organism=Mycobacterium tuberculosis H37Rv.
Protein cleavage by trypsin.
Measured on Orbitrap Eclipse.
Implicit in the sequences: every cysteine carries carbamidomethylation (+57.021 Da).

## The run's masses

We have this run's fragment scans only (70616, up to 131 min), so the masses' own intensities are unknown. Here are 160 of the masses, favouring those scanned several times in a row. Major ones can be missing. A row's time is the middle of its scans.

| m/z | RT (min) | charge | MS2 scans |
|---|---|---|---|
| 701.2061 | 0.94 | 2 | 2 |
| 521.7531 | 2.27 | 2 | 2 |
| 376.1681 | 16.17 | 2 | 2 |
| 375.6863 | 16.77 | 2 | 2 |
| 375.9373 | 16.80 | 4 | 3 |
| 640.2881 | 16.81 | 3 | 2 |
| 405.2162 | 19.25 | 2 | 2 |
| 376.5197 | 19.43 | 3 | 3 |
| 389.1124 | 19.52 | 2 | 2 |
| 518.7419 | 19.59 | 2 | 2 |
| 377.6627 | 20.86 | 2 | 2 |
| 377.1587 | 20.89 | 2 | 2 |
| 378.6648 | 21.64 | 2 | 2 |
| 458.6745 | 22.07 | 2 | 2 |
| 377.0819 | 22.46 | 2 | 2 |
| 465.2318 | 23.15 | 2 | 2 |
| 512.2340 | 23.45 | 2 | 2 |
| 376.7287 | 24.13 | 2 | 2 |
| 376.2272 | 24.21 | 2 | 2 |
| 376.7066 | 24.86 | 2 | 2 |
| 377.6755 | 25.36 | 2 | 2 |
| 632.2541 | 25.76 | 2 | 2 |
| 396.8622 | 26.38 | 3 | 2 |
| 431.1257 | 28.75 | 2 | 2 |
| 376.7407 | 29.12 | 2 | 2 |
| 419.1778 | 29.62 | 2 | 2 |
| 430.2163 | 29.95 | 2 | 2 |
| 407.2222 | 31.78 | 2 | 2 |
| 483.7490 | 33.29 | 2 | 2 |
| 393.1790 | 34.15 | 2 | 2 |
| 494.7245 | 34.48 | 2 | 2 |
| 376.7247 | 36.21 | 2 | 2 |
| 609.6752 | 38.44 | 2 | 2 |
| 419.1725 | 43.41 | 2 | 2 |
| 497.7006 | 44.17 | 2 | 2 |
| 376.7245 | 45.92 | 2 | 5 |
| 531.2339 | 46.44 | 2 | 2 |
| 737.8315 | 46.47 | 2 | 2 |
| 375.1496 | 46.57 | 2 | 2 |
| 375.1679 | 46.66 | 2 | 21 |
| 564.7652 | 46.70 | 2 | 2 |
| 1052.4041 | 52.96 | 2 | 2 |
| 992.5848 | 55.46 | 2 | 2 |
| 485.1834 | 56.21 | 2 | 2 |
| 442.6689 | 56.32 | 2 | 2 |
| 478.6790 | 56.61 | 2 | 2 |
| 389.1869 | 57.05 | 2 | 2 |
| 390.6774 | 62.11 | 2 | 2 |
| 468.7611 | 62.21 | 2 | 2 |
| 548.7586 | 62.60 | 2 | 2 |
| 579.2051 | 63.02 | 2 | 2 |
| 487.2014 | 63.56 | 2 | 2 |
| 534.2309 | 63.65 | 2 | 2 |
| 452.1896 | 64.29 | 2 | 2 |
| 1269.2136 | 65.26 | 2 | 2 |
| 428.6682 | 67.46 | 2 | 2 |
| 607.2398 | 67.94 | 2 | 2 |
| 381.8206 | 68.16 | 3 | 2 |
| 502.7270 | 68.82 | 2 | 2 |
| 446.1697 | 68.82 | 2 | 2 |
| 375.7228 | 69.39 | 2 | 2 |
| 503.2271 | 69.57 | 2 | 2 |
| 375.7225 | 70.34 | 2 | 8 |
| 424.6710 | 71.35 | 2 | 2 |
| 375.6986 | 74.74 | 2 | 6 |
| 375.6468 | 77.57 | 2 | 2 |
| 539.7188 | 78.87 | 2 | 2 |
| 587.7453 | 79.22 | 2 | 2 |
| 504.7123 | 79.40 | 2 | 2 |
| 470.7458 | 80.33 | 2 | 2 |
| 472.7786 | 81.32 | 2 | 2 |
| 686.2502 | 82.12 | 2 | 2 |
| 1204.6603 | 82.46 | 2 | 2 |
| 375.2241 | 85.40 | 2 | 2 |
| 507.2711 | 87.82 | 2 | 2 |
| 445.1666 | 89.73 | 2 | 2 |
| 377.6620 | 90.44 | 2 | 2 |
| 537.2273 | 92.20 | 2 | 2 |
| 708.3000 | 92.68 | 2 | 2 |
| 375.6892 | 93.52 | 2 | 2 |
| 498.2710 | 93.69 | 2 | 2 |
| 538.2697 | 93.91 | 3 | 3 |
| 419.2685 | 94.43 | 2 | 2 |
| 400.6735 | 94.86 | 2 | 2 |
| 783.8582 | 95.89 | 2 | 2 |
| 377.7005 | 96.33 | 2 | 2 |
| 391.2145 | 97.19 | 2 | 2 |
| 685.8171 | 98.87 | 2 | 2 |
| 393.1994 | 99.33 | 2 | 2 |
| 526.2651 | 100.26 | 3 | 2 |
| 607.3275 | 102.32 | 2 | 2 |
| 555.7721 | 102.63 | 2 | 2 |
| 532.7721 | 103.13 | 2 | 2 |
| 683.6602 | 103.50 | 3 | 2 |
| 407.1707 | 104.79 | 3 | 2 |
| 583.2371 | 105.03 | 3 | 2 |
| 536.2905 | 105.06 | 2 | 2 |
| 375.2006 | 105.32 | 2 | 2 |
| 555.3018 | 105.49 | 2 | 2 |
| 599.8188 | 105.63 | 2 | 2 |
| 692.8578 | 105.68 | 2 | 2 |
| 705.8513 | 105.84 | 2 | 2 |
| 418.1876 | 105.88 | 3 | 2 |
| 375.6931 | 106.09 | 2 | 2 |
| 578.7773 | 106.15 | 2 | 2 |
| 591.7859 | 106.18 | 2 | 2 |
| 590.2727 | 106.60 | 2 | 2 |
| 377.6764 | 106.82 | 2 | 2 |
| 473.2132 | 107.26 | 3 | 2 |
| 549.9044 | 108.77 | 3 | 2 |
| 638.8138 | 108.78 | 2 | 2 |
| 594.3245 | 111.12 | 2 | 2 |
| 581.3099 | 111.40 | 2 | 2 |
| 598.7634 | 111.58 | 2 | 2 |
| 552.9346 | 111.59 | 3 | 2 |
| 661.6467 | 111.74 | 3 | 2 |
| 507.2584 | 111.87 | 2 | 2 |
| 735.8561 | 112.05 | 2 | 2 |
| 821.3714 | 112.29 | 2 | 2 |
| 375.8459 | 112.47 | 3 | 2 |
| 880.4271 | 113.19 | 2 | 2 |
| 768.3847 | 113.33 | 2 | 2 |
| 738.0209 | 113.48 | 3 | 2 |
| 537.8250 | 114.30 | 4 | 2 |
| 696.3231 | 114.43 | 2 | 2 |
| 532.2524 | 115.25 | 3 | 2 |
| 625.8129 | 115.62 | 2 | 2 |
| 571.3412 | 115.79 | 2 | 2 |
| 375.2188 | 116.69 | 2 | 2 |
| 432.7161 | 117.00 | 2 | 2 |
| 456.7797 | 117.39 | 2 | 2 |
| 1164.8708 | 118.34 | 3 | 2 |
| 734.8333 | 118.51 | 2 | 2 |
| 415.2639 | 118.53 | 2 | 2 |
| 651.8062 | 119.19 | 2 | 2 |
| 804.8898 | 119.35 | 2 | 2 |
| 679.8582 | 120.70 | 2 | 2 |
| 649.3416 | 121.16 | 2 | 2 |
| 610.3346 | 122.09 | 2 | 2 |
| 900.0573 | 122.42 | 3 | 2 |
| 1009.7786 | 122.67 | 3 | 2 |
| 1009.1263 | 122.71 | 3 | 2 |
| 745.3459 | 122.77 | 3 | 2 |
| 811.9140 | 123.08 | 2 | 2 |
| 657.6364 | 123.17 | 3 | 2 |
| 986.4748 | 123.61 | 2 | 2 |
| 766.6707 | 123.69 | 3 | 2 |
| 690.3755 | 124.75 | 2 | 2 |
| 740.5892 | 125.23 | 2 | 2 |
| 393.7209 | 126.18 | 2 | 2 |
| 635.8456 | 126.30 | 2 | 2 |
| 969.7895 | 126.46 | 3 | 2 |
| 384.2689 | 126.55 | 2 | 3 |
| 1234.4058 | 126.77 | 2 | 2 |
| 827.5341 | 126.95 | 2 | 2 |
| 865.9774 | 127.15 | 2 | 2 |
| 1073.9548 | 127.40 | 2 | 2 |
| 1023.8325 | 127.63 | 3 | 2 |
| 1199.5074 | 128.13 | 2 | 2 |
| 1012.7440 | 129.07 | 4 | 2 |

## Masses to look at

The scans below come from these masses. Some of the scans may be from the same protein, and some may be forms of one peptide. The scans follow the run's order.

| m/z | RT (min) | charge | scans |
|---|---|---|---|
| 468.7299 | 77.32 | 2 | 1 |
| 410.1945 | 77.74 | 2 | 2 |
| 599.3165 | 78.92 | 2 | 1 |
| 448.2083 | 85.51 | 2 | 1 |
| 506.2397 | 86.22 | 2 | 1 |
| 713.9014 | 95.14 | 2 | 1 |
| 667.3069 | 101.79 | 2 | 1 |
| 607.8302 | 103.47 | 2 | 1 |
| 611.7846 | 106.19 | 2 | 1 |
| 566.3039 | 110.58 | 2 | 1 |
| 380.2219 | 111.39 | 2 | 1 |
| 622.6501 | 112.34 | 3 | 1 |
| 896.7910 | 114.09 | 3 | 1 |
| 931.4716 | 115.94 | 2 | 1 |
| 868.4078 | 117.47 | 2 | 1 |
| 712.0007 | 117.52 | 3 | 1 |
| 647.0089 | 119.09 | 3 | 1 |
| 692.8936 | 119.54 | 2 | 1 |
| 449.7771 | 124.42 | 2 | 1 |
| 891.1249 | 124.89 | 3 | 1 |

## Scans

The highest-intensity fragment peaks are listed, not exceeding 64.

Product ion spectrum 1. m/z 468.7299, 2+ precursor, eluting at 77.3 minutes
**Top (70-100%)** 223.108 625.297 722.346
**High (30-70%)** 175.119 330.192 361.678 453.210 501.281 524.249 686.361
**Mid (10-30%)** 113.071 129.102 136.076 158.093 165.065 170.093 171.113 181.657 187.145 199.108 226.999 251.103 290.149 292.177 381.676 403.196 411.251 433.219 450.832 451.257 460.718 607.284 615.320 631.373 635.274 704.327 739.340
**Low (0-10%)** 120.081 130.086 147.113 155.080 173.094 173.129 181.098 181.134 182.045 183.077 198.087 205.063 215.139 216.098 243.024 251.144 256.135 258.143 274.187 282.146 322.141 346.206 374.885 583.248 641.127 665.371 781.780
Explained peaks: 136.08 = Y immonium, 158.09 = y1-NH3, 175.12 = y1, 223.11 = a2, 251.10 = b2, 251.14 = y5²⁺, 322.14 = b3, 501.28 = y5, 615.32 = y6, 686.36 = y7
Peptide candidates:
1. SYANPGTAR	confident
Protein: Murein polymerase (ponA2, A0A5R1Z6W3)
Likely interfering peptide: GGTPTAYDR (2+), giving 216.10 = b3, 290.15 = y2, 453.21 = y3, 524.25 = y4, 625.30 = y5, 722.35 = y6

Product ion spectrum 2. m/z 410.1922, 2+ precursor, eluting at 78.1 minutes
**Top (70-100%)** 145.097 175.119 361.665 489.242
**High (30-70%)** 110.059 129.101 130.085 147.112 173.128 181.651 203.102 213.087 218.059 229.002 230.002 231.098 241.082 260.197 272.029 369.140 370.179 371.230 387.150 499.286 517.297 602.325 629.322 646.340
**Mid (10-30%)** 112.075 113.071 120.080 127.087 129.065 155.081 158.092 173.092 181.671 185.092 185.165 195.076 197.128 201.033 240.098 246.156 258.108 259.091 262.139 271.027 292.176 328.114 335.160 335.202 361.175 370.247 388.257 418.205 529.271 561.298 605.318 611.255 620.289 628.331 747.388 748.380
Explained peaks: 158.09 = y1-NH3, 175.12 = y1, 218.06 = b2, 418.21 = y4, 489.24 = y5, 602.33 = y6
Peptide candidates:
1. GCIAAGDR	fairly confident
Protein: Murein polymerase (ponA2, A0A5R1Z6W3)
Likely interfering peptide: ATEEQLK (2+), giving 147.11 = y1, 173.09 = b2, 260.20 = y2, 388.26 = y3, 517.30 = y4, 646.34 = y5, 747.39 = y6

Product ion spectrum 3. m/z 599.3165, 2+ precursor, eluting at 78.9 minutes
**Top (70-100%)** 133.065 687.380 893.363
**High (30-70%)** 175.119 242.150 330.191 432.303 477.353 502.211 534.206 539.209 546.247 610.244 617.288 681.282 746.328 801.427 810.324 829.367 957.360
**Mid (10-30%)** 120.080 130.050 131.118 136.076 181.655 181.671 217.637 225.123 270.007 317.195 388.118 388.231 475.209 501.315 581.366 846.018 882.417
Explained peaks: 175.12 = y1, 225.12 = b2, 317.20 = y3, 388.23 = y4, 501.32 = y5, 687.38 = y7, 801.43 = y8
Peptide candidates:
1. (-17.03)-QLATNGELAAAR	confident
Protein: 4-aminobutyrate aminotransferase (gabT, P9WQ79)
Likely interfering peptide: IQM(+15.99)EAAGM(+15.99)CR (2+), giving 242.15 = b2, 539.21 = y4, 610.24 = y5, 681.28 = y6, 810.32 = y7, 957.36 = y8

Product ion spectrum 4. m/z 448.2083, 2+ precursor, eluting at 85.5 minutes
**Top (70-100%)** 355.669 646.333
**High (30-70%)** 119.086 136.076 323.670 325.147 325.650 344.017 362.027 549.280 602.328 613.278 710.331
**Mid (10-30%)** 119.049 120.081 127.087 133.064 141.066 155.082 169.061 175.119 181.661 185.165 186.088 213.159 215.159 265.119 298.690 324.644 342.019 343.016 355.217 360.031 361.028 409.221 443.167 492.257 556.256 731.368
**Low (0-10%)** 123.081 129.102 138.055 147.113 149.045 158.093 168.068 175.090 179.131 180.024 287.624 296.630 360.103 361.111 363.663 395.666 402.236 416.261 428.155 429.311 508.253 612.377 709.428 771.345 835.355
Explained peaks: 120.08 = F immonium, 158.09 = a2, 169.06 = b2-NH3, 175.12 = y1, 186.09 = b2, 323.67 = y6-CH4SO²⁺, 355.67 = y6²⁺, 409.22 = y3, 492.26 = y4-CH4SO, 549.28 = y5-CH4SO, 556.26 = y4, 613.28 = y5, 646.33 = y6-CH4SO, 710.33 = y6
Peptide candidates:
1. ANPGM(+15.99)FSR	confident
Protein: Ribosome-recycling factor (frr, P9WGY1)

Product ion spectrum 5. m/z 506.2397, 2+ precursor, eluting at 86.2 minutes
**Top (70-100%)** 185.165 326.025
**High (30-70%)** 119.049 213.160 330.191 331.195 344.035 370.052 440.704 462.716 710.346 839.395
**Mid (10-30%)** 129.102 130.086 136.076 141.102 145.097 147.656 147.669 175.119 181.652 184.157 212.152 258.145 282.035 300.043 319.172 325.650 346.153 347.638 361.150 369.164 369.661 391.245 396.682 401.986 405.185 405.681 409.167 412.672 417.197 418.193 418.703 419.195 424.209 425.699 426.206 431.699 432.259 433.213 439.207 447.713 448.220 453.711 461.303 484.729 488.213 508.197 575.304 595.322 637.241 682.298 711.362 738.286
Explained peaks: 136.08 = Y immonium, 145.10 = a2, 175.12 = y1, 319.17 = y3, 432.26 = y4, 595.32 = y5, 710.35 = y6, 839.40 = y7
Peptide candidates:
1. ATEDYISGR	fairly confident
Protein: Phosphate import ATP-binding protein PstB 1 (pstB1, P9WQL1)

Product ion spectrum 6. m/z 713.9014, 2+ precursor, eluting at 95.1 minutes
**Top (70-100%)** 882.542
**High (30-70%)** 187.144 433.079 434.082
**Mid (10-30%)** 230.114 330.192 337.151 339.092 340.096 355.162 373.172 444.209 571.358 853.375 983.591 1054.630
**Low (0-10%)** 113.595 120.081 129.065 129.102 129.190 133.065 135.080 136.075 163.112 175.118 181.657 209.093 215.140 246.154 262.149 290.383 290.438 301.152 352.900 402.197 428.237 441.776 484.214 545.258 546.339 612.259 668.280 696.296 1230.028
Explained peaks: 175.12 = y1, 187.14 = int(LT-CO), 215.14 = int(LT), 230.11 = int(TQ), 262.15 = y2, 301.15 = int(TQA), 355.16 = b3-H2O, 373.17 = b3, 402.20 = int(TQAT), 441.78 = y8²⁺, 444.21 = b4, 545.26 = b5, 571.36 = y5, 882.54 = y8, 983.59 = y9, 1054.63 = y10
Peptide candidates:
1. (+42.01)-TTQATPLTPVISR	confident
Protein: NADH-quinone oxidoreductase subunit F (nuoF, P9WIV7)

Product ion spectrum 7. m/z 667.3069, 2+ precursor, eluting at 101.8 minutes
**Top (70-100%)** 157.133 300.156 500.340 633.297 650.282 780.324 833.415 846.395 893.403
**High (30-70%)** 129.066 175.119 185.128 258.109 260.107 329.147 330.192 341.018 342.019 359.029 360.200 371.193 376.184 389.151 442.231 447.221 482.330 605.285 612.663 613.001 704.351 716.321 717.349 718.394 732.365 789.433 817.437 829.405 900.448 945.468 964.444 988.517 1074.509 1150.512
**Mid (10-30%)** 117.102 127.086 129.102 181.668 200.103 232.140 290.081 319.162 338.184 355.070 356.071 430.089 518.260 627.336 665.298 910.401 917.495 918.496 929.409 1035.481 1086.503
Explained peaks: 175.12 = y1, 232.14 = y2, 260.11 = b2, 360.20 = y4, 389.15 = b3, 717.35 = y7, 846.40 = y8, 945.47 = y9, 1074.51 = y10
Peptide candidates:
1. VCEVEELDGAGR	confident
Protein: Calcium-transporting ATPase CtpE (ctpE, P9WPT1)

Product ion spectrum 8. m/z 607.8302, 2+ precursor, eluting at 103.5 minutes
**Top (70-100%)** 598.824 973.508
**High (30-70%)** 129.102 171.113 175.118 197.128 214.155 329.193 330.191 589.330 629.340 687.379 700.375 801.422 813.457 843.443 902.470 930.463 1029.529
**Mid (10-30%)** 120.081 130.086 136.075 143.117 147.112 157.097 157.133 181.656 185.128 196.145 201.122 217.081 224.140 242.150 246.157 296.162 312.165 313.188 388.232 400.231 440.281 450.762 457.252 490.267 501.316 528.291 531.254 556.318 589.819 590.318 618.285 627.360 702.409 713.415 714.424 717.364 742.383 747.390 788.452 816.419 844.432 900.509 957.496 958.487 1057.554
Relative to scan 3, the neutral mass is about 17.03 Da heavier. Recurring here: scan 3's y1, y4, y5, y7 and y8. Shifted by that mass: that scan's b2 to 242.15.
Explained peaks: 175.12 = y1, 214.16 = a2, 224.14 = b2-H2O, 242.15 = b2, 246.16 = y2, 296.16 = b3-NH3, 313.19 = b3, 388.23 = y4, 501.32 = y5, 598.82 = precursor-H2O²⁺, 687.38 = y7, 801.42 = y8, 902.47 = y9, 973.51 = y10
Peptide candidates:
1. QLATNGELAAAR	confident
Protein: 4-aminobutyrate aminotransferase (gabT, P9WQ79)
Likely interfering peptide: LASELATAQGPR (2+), giving 185.13 = b2, 329.19 = y3, 457.25 = y4, 528.29 = y5, 629.34 = y6, 700.38 = y7, 813.46 = y8, 1029.53 = y10

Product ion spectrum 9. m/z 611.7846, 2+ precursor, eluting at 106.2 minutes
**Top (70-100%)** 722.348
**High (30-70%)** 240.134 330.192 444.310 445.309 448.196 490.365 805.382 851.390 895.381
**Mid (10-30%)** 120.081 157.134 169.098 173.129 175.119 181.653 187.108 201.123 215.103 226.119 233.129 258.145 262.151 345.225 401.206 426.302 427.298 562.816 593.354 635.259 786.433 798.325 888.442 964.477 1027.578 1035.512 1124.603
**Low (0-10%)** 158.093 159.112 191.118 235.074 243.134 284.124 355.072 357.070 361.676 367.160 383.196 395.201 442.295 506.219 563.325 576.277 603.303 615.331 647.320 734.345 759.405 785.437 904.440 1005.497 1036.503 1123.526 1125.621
Explained peaks: 158.09 = y1-NH3, 175.12 = y1, 187.11 = a2, 215.10 = b2, 262.15 = y2, 448.20 = y7²⁺, 506.22 = y4, 635.26 = y5, 798.33 = y6, 895.38 = y7
Peptide candidates:
1. VDLPYEEDSR	confident
Protein: Ribonuclease PH (rph, P9WGZ7)
Likely interfering peptide: VSALEPTEGYR (2+), giving 258.15 = b3, 395.20 = y3, 722.35 = y6, 851.39 = y7, 964.48 = y8, 1035.51 = y9

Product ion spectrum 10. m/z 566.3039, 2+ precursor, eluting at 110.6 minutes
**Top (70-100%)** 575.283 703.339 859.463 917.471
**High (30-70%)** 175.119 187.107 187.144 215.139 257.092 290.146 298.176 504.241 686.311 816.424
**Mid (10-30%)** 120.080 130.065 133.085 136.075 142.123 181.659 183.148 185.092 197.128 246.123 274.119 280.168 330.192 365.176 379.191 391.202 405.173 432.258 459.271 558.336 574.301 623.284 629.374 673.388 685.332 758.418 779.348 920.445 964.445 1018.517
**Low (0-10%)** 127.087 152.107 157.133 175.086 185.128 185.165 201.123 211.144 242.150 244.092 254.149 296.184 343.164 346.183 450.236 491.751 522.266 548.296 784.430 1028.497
Explained peaks: 175.12 = y1, 187.14 = a2, 197.13 = b2-H2O, 215.14 = b2, 242.15 = int(LQ), 290.15 = y2, 298.18 = b3-H2O, 343.16 = y6-H2O²⁺, 405.17 = y3, 450.24 = y8-H2O²⁺, 504.24 = y4, 575.28 = y5, 685.33 = y6-H2O, 686.31 = y6-NH3, 703.34 = y6, 816.42 = y7, 917.47 = y8, 1018.52 = y9
Peptide candidates:
1. LTTLQAVDDR	confident
Protein: 4-aminobutyrate aminotransferase (gabT, P9WQ79)

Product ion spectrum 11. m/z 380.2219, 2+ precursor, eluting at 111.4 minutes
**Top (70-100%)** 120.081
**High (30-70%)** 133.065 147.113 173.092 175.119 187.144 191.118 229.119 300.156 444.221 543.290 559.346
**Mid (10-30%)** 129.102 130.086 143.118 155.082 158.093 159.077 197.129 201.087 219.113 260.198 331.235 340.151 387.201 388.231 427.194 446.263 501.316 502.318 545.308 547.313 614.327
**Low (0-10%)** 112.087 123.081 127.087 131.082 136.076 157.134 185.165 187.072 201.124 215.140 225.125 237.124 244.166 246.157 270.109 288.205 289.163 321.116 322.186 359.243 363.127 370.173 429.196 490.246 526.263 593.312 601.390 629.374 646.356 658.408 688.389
Explained peaks: 112.09 = R-NH3 immonium, 158.09 = y1-NH3, 175.12 = y1, 187.14 = a2, 197.13 = b2-H2O, 215.14 = b2, 244.17 = a3, 246.16 = y2, 359.24 = y3, 545.31 = y5, 646.36 = y6
Peptide candidates:
1. LTGELAR	leaning
2. LTADIAR	doubtful
More than one sequence is compatible with the scan.
Protein: Uncharacterized protein (Rv1251c, O50466), if the peptide is right
Likely interfering peptide: AELDALK (2+), giving 147.11 = y1, 201.09 = b2, 260.20 = y2, 331.24 = y3, 446.26 = y4, 559.35 = y5, 688.39 = y6

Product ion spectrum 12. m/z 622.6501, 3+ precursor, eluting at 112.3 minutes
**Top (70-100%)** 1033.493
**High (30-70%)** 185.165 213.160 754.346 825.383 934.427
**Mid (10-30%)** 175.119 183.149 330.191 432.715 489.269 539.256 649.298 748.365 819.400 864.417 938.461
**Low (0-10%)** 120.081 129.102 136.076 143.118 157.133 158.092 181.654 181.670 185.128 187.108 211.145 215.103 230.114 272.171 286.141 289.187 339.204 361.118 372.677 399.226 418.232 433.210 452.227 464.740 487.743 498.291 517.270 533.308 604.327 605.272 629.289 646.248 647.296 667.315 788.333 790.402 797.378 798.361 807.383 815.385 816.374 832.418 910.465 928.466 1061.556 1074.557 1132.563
Explained peaks: 158.09 = y1-NH3, 175.12 = y1, 230.11 = b2, 452.23 = y3, 517.27 = y9-H2O²⁺, 539.26 = y4, 629.29 = b6-H2O, 647.30 = b6, 649.30 = y5-H2O, 667.32 = y5, 754.35 = y6, 797.38 = b8-H2O, 798.36 = b8-NH3, 807.38 = y7-H2O, 815.39 = b8, 825.38 = y7, 910.47 = b9-H2O, 928.47 = b9, 938.46 = y8
Peptide candidates:
1. TQTTQSPALIASQSSW(+3.99)R	fairly confident
Protein: Conserved protein (Rv0760c, I6WZD7)

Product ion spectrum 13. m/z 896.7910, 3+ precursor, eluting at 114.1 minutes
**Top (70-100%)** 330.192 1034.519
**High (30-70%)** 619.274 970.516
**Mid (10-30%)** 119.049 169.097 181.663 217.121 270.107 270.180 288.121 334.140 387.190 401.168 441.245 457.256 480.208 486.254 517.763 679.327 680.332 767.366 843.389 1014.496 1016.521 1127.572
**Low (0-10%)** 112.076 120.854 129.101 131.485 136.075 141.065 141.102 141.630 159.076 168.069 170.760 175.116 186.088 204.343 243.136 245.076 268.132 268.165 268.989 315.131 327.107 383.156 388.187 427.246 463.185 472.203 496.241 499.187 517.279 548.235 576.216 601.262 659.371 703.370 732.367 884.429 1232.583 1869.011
Explained peaks: 129.10 = y1-H2O, 141.07 = b2-H2O, 159.08 = b2, 268.17 = int(VPA), 270.11 = b3-H2O, 270.18 = int(VVA), 288.12 = b3, 315.13 = int(EGQ), 387.19 = b4, 463.19 = int(TM(+15.99)VD), 486.25 = b5, 517.76 = y10²⁺, 680.33 = y6, 703.37 = y7-CH4SO, 767.37 = y7, 1014.50 = b11, 1016.52 = y10-H2O, 1034.52 = y10, 1127.57 = b12
Peptide candidates:
1. ASEVVANGSAQLLEGQVPAVSTM(+15.99)VDAK picked at isotope +1	fairly confident
Protein: Murein polymerase (ponA2, A0A5R1Z6W3)

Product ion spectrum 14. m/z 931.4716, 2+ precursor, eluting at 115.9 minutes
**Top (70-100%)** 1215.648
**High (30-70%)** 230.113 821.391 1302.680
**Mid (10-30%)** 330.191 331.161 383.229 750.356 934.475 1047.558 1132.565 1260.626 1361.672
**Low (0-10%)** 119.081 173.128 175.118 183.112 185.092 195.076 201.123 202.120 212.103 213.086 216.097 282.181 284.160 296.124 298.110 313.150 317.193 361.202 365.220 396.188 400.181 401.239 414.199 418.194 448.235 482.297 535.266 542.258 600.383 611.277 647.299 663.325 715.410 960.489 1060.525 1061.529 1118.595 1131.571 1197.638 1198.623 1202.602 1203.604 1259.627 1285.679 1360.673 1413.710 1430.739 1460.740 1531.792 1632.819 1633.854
Against scan 12, the neutral mass is about 4.00 Da lighter. The peaks in common include that scan's b2, b6 and y1. Shifted by that mass: scan 12's y3 to 448.24, y4 to 535.27, y5 to 663.33, y6 to 750.36, y7 to 821.39.
Explained peaks: 175.12 = y1, 185.09 = int(SP), 202.12 = a2, 212.10 = b2-H2O, 213.09 = b2-NH3, 216.10 = int(QS), 230.11 = b2, 282.18 = int(PAL), 313.15 = b3-H2O, 331.16 = b3, 361.20 = y2, 414.20 = b4-H2O, 418.19 = int(TTQS), 448.24 = y3, 535.27 = y4, 542.26 = b5-H2O, 647.30 = b6, 663.33 = y5, 750.36 = y6, 821.39 = y7, 934.48 = y8, 1047.56 = y9, 1118.60 = y10, 1197.64 = y11-H2O, 1198.62 = y11-NH3, 1215.65 = y11, 1302.68 = y12, 1413.71 = y13-NH3, 1430.74 = y13, 1531.79 = y14, 1632.82 = y15
Peptide candidates:
1. TQTTQSPALIASQSSWR	confident
Protein: Conserved protein (Rv0760c, I6WZD7)

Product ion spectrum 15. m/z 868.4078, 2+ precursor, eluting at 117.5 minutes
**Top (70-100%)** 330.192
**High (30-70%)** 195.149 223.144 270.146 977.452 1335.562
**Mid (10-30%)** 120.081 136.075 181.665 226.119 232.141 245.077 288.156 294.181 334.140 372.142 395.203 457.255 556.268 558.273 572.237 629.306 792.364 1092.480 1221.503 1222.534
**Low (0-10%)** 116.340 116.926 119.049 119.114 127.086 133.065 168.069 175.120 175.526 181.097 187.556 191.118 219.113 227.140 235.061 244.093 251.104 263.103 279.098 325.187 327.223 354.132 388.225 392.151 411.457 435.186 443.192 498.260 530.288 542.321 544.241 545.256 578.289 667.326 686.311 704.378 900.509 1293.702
Explained peaks: 136.08 = Y immonium, 175.12 = y1, 232.14 = y2, 270.15 = b3-H2O, 288.16 = b3, 395.20 = y3, 498.26 = b5-NH3, 558.27 = y4, 629.31 = y5, 792.36 = y6, 977.45 = y8, 1092.48 = y9, 1221.50 = y10, 1335.56 = y11
Peptide candidates:
1. SSLLNEDGQYAYYGR	fairly confident
Protein: Conserved protein (Rv0925c, I6Y946)

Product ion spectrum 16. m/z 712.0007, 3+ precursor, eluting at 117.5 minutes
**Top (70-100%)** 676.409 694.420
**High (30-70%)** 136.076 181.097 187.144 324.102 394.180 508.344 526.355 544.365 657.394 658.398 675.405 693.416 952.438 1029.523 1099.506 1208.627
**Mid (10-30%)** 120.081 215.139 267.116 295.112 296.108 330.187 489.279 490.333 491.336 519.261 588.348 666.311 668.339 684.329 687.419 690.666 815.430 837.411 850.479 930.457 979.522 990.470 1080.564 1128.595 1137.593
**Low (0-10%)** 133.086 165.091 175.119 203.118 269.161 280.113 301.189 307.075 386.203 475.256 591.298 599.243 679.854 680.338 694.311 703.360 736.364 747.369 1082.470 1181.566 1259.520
Explained peaks: 519.26 = y5, 694.31 = y15-NH3²⁺, 747.37 = y7, 990.47 = y9
Peptide candidates:
1. DAVGSGTAAGSAGAAGWDLPMSGK	tentative
Protein: Murein polymerase (ponA2, A0A5R1Z6W3), if the peptide is right
Likely interfering peptide: TLAGTEYVVTVNR (2+), giving 175.12 = y1, 215.14 = b2, 489.28 = y4, 588.35 = y5, 687.42 = y6, 850.48 = y7, 979.52 = y8, 1080.56 = y9, 1137.59 = y10, 1208.63 = y11

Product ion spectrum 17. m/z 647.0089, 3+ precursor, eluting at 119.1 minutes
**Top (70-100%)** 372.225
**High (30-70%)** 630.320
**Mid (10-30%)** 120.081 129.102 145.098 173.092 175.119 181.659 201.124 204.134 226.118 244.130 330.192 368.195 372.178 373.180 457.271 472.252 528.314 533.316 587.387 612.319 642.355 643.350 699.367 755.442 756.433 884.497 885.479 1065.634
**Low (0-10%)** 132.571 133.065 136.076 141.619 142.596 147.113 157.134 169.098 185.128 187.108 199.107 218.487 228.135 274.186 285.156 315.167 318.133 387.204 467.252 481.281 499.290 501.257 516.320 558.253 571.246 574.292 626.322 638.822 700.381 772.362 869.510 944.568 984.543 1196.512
Explained peaks: 129.10 = y1-H2O, 145.10 = a2, 147.11 = y1, 173.09 = b2, 187.11 = y2-NH3, 204.13 = y2, 226.12 = b3-H2O, 228.14 = int(GAV), 244.13 = b3, 285.16 = int(LNG), 315.17 = b4, 368.20 = b5-H2O, 372.23 = y4, 481.28 = b6-H2O, 499.29 = b6, 528.31 = y6, 612.32 = y13-NH3²⁺, 642.36 = y7, 699.37 = b8, 755.44 = y8
Peptide candidates:
1. TAAAALAEEGAVELNGVPAGK	confident
Protein: Uncharacterized RNA pseudouridine synthase Rv1540 (Rv1540, P9WHQ3)

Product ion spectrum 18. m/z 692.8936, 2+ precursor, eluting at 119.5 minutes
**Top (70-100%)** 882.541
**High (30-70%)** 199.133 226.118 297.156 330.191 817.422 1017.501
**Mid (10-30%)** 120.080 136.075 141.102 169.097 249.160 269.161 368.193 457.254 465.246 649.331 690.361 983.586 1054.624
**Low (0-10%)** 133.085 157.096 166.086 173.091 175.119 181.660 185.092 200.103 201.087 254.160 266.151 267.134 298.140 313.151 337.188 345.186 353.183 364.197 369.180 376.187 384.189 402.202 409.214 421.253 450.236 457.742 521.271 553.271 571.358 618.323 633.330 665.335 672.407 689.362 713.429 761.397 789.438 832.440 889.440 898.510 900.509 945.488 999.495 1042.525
Against scan 6, the neutral mass is about 42.02 Da lighter. The peaks in common include that scan's y1, y5, y8, y9 and y10. Shifted by that mass: that scan's b4 to 402.20.
Explained peaks: 175.12 = y1, 185.09 = b2-H2O, 313.15 = b3-H2O, 384.19 = b4-H2O, 402.20 = b4, 571.36 = y5, 672.41 = y6, 882.54 = y8, 983.59 = y9, 1054.62 = y10
Peptide candidates:
1. TTQATPLTPVISR	confident
Protein: NADH-quinone oxidoreductase subunit F (nuoF, P9WIV7)

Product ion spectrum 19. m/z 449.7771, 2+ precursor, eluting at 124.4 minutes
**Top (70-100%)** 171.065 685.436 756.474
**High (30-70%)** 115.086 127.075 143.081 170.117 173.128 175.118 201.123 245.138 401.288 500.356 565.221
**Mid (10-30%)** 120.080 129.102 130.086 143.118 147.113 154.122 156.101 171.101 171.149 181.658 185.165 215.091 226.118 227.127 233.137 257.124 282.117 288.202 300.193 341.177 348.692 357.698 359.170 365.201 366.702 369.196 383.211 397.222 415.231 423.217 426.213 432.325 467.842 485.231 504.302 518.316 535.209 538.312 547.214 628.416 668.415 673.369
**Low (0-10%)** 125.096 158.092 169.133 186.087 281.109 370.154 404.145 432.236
Explained peaks: 115.09 = a2, 143.08 = b2, 158.09 = y1-NH3, 175.12 = y1, 257.12 = int(AGQ), 288.20 = y2, 401.29 = y3, 500.36 = y4, 628.42 = y5, 668.42 = y6-NH3, 685.44 = y6, 756.47 = y7
Peptide candidates:
1. AAAGQVLLR	confident
Protein: Acetyltransferase Pat (Rv0998, O05581)

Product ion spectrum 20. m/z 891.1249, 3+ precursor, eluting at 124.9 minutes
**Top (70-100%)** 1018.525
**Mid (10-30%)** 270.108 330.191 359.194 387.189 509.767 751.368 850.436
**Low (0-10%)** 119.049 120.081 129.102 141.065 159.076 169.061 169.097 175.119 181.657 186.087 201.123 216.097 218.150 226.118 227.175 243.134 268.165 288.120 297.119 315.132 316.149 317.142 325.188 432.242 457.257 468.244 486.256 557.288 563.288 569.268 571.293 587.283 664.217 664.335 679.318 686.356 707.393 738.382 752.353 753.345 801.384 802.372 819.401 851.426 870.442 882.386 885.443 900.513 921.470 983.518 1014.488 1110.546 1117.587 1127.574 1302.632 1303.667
Explained peaks: 129.10 = y1-H2O, 141.07 = b2-H2O, 159.08 = b2, 169.10 = int(PA), 186.09 = int(AN), 201.12 = y2-NH3, 216.10 = int(GSA), 218.15 = y2, 227.18 = int(LL), 243.13 = int(LE), 268.17 = int(VPA), 270.11 = b3-H2O, 288.12 = b3, 297.12 = int(EGQ-H2O), 315.13 = int(EGQ), 316.15 = y3-NH3, 325.19 = int(QVP), 359.19 = a4, 387.19 = b4, 432.24 = y4, 468.24 = b5-H2O, 486.26 = b5, 509.77 = y10²⁺, 563.29 = y5, 587.28 = int(PAVSTM), 664.34 = y6, 751.37 = y7, 850.44 = y8, 885.44 = precursor-NH3³⁺, 921.47 = y9, 1014.49 = b11, 1018.53 = y10, 1110.55 = b12-NH3, 1117.59 = y11, 1127.57 = b12
Peptide candidates:
1. ASEVVANGSAQLLEGQVPAVSTMVDAK	confident
Protein: Murein polymerase (ponA2, A0A5R1Z6W3)

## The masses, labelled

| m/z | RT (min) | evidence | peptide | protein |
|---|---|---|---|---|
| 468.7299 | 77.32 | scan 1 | SYANPGTAR | ponA2 |
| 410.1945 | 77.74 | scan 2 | GCIAAGDR | ponA2 |
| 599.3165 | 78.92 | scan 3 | (-17.03)-QLATNGELAAAR | gabT |
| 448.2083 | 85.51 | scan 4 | ANPGM(+15.99)FSR | frr |
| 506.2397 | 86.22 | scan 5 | ATEDYISGR | pstB1 |
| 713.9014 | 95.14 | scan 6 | (+42.01)-TTQATPLTPVISR | nuoF |
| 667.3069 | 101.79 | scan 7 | VCEVEELDGAGR | ctpE |
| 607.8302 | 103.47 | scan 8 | QLATNGELAAAR | gabT |
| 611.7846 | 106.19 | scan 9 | VDLPYEEDSR | rph |
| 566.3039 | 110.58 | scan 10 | LTTLQAVDDR | gabT |
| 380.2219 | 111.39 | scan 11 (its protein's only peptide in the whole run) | LTGELAR (uncertain) | Uncharacterized protein (O50466), if the peptide is right (rests on one peptide) |
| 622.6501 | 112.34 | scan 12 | TQTTQSPALIASQSSW(+3.99)R | Conserved protein (I6WZD7) |
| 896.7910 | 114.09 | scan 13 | ASEVVANGSAQLLEGQVPAVSTM(+15.99)VDAK picked at isotope +1 | ponA2 |
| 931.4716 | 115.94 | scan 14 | TQTTQSPALIASQSSWR | Conserved protein (I6WZD7) |
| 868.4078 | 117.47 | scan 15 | SSLLNEDGQYAYYGR | Conserved protein (I6Y946) |
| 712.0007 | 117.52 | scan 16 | DAVGSGTAAGSAGAAGWDLPMSGK (uncertain) | ponA2, if the peptide is right |
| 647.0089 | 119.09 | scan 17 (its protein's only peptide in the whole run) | TAAAALAEEGAVELNGVPAGK | Rv1540 (rests on one peptide) |
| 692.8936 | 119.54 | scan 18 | TTQATPLTPVISR | nuoF |
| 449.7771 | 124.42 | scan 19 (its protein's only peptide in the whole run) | AAAGQVLLR | Rv0998 (rests on one peptide) |
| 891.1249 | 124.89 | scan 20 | ASEVVANGSAQLLEGQVPAVSTMVDAK | ponA2 |

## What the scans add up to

- Scans 1, 2, 13 and 20: 3 peptides of Murein polymerase (ponA2, A0A5R1Z6W3). These scans cover residues 43-69, 287-294 and 492-500 of its 810 residues. Scan 16 may belong here too.
- Scans 3, 8 and 10: 2 peptides of 4-aminobutyrate aminotransferase (gabT, P9WQ79). These scans cover residues 198-209 and 361-370 of its 449 residues.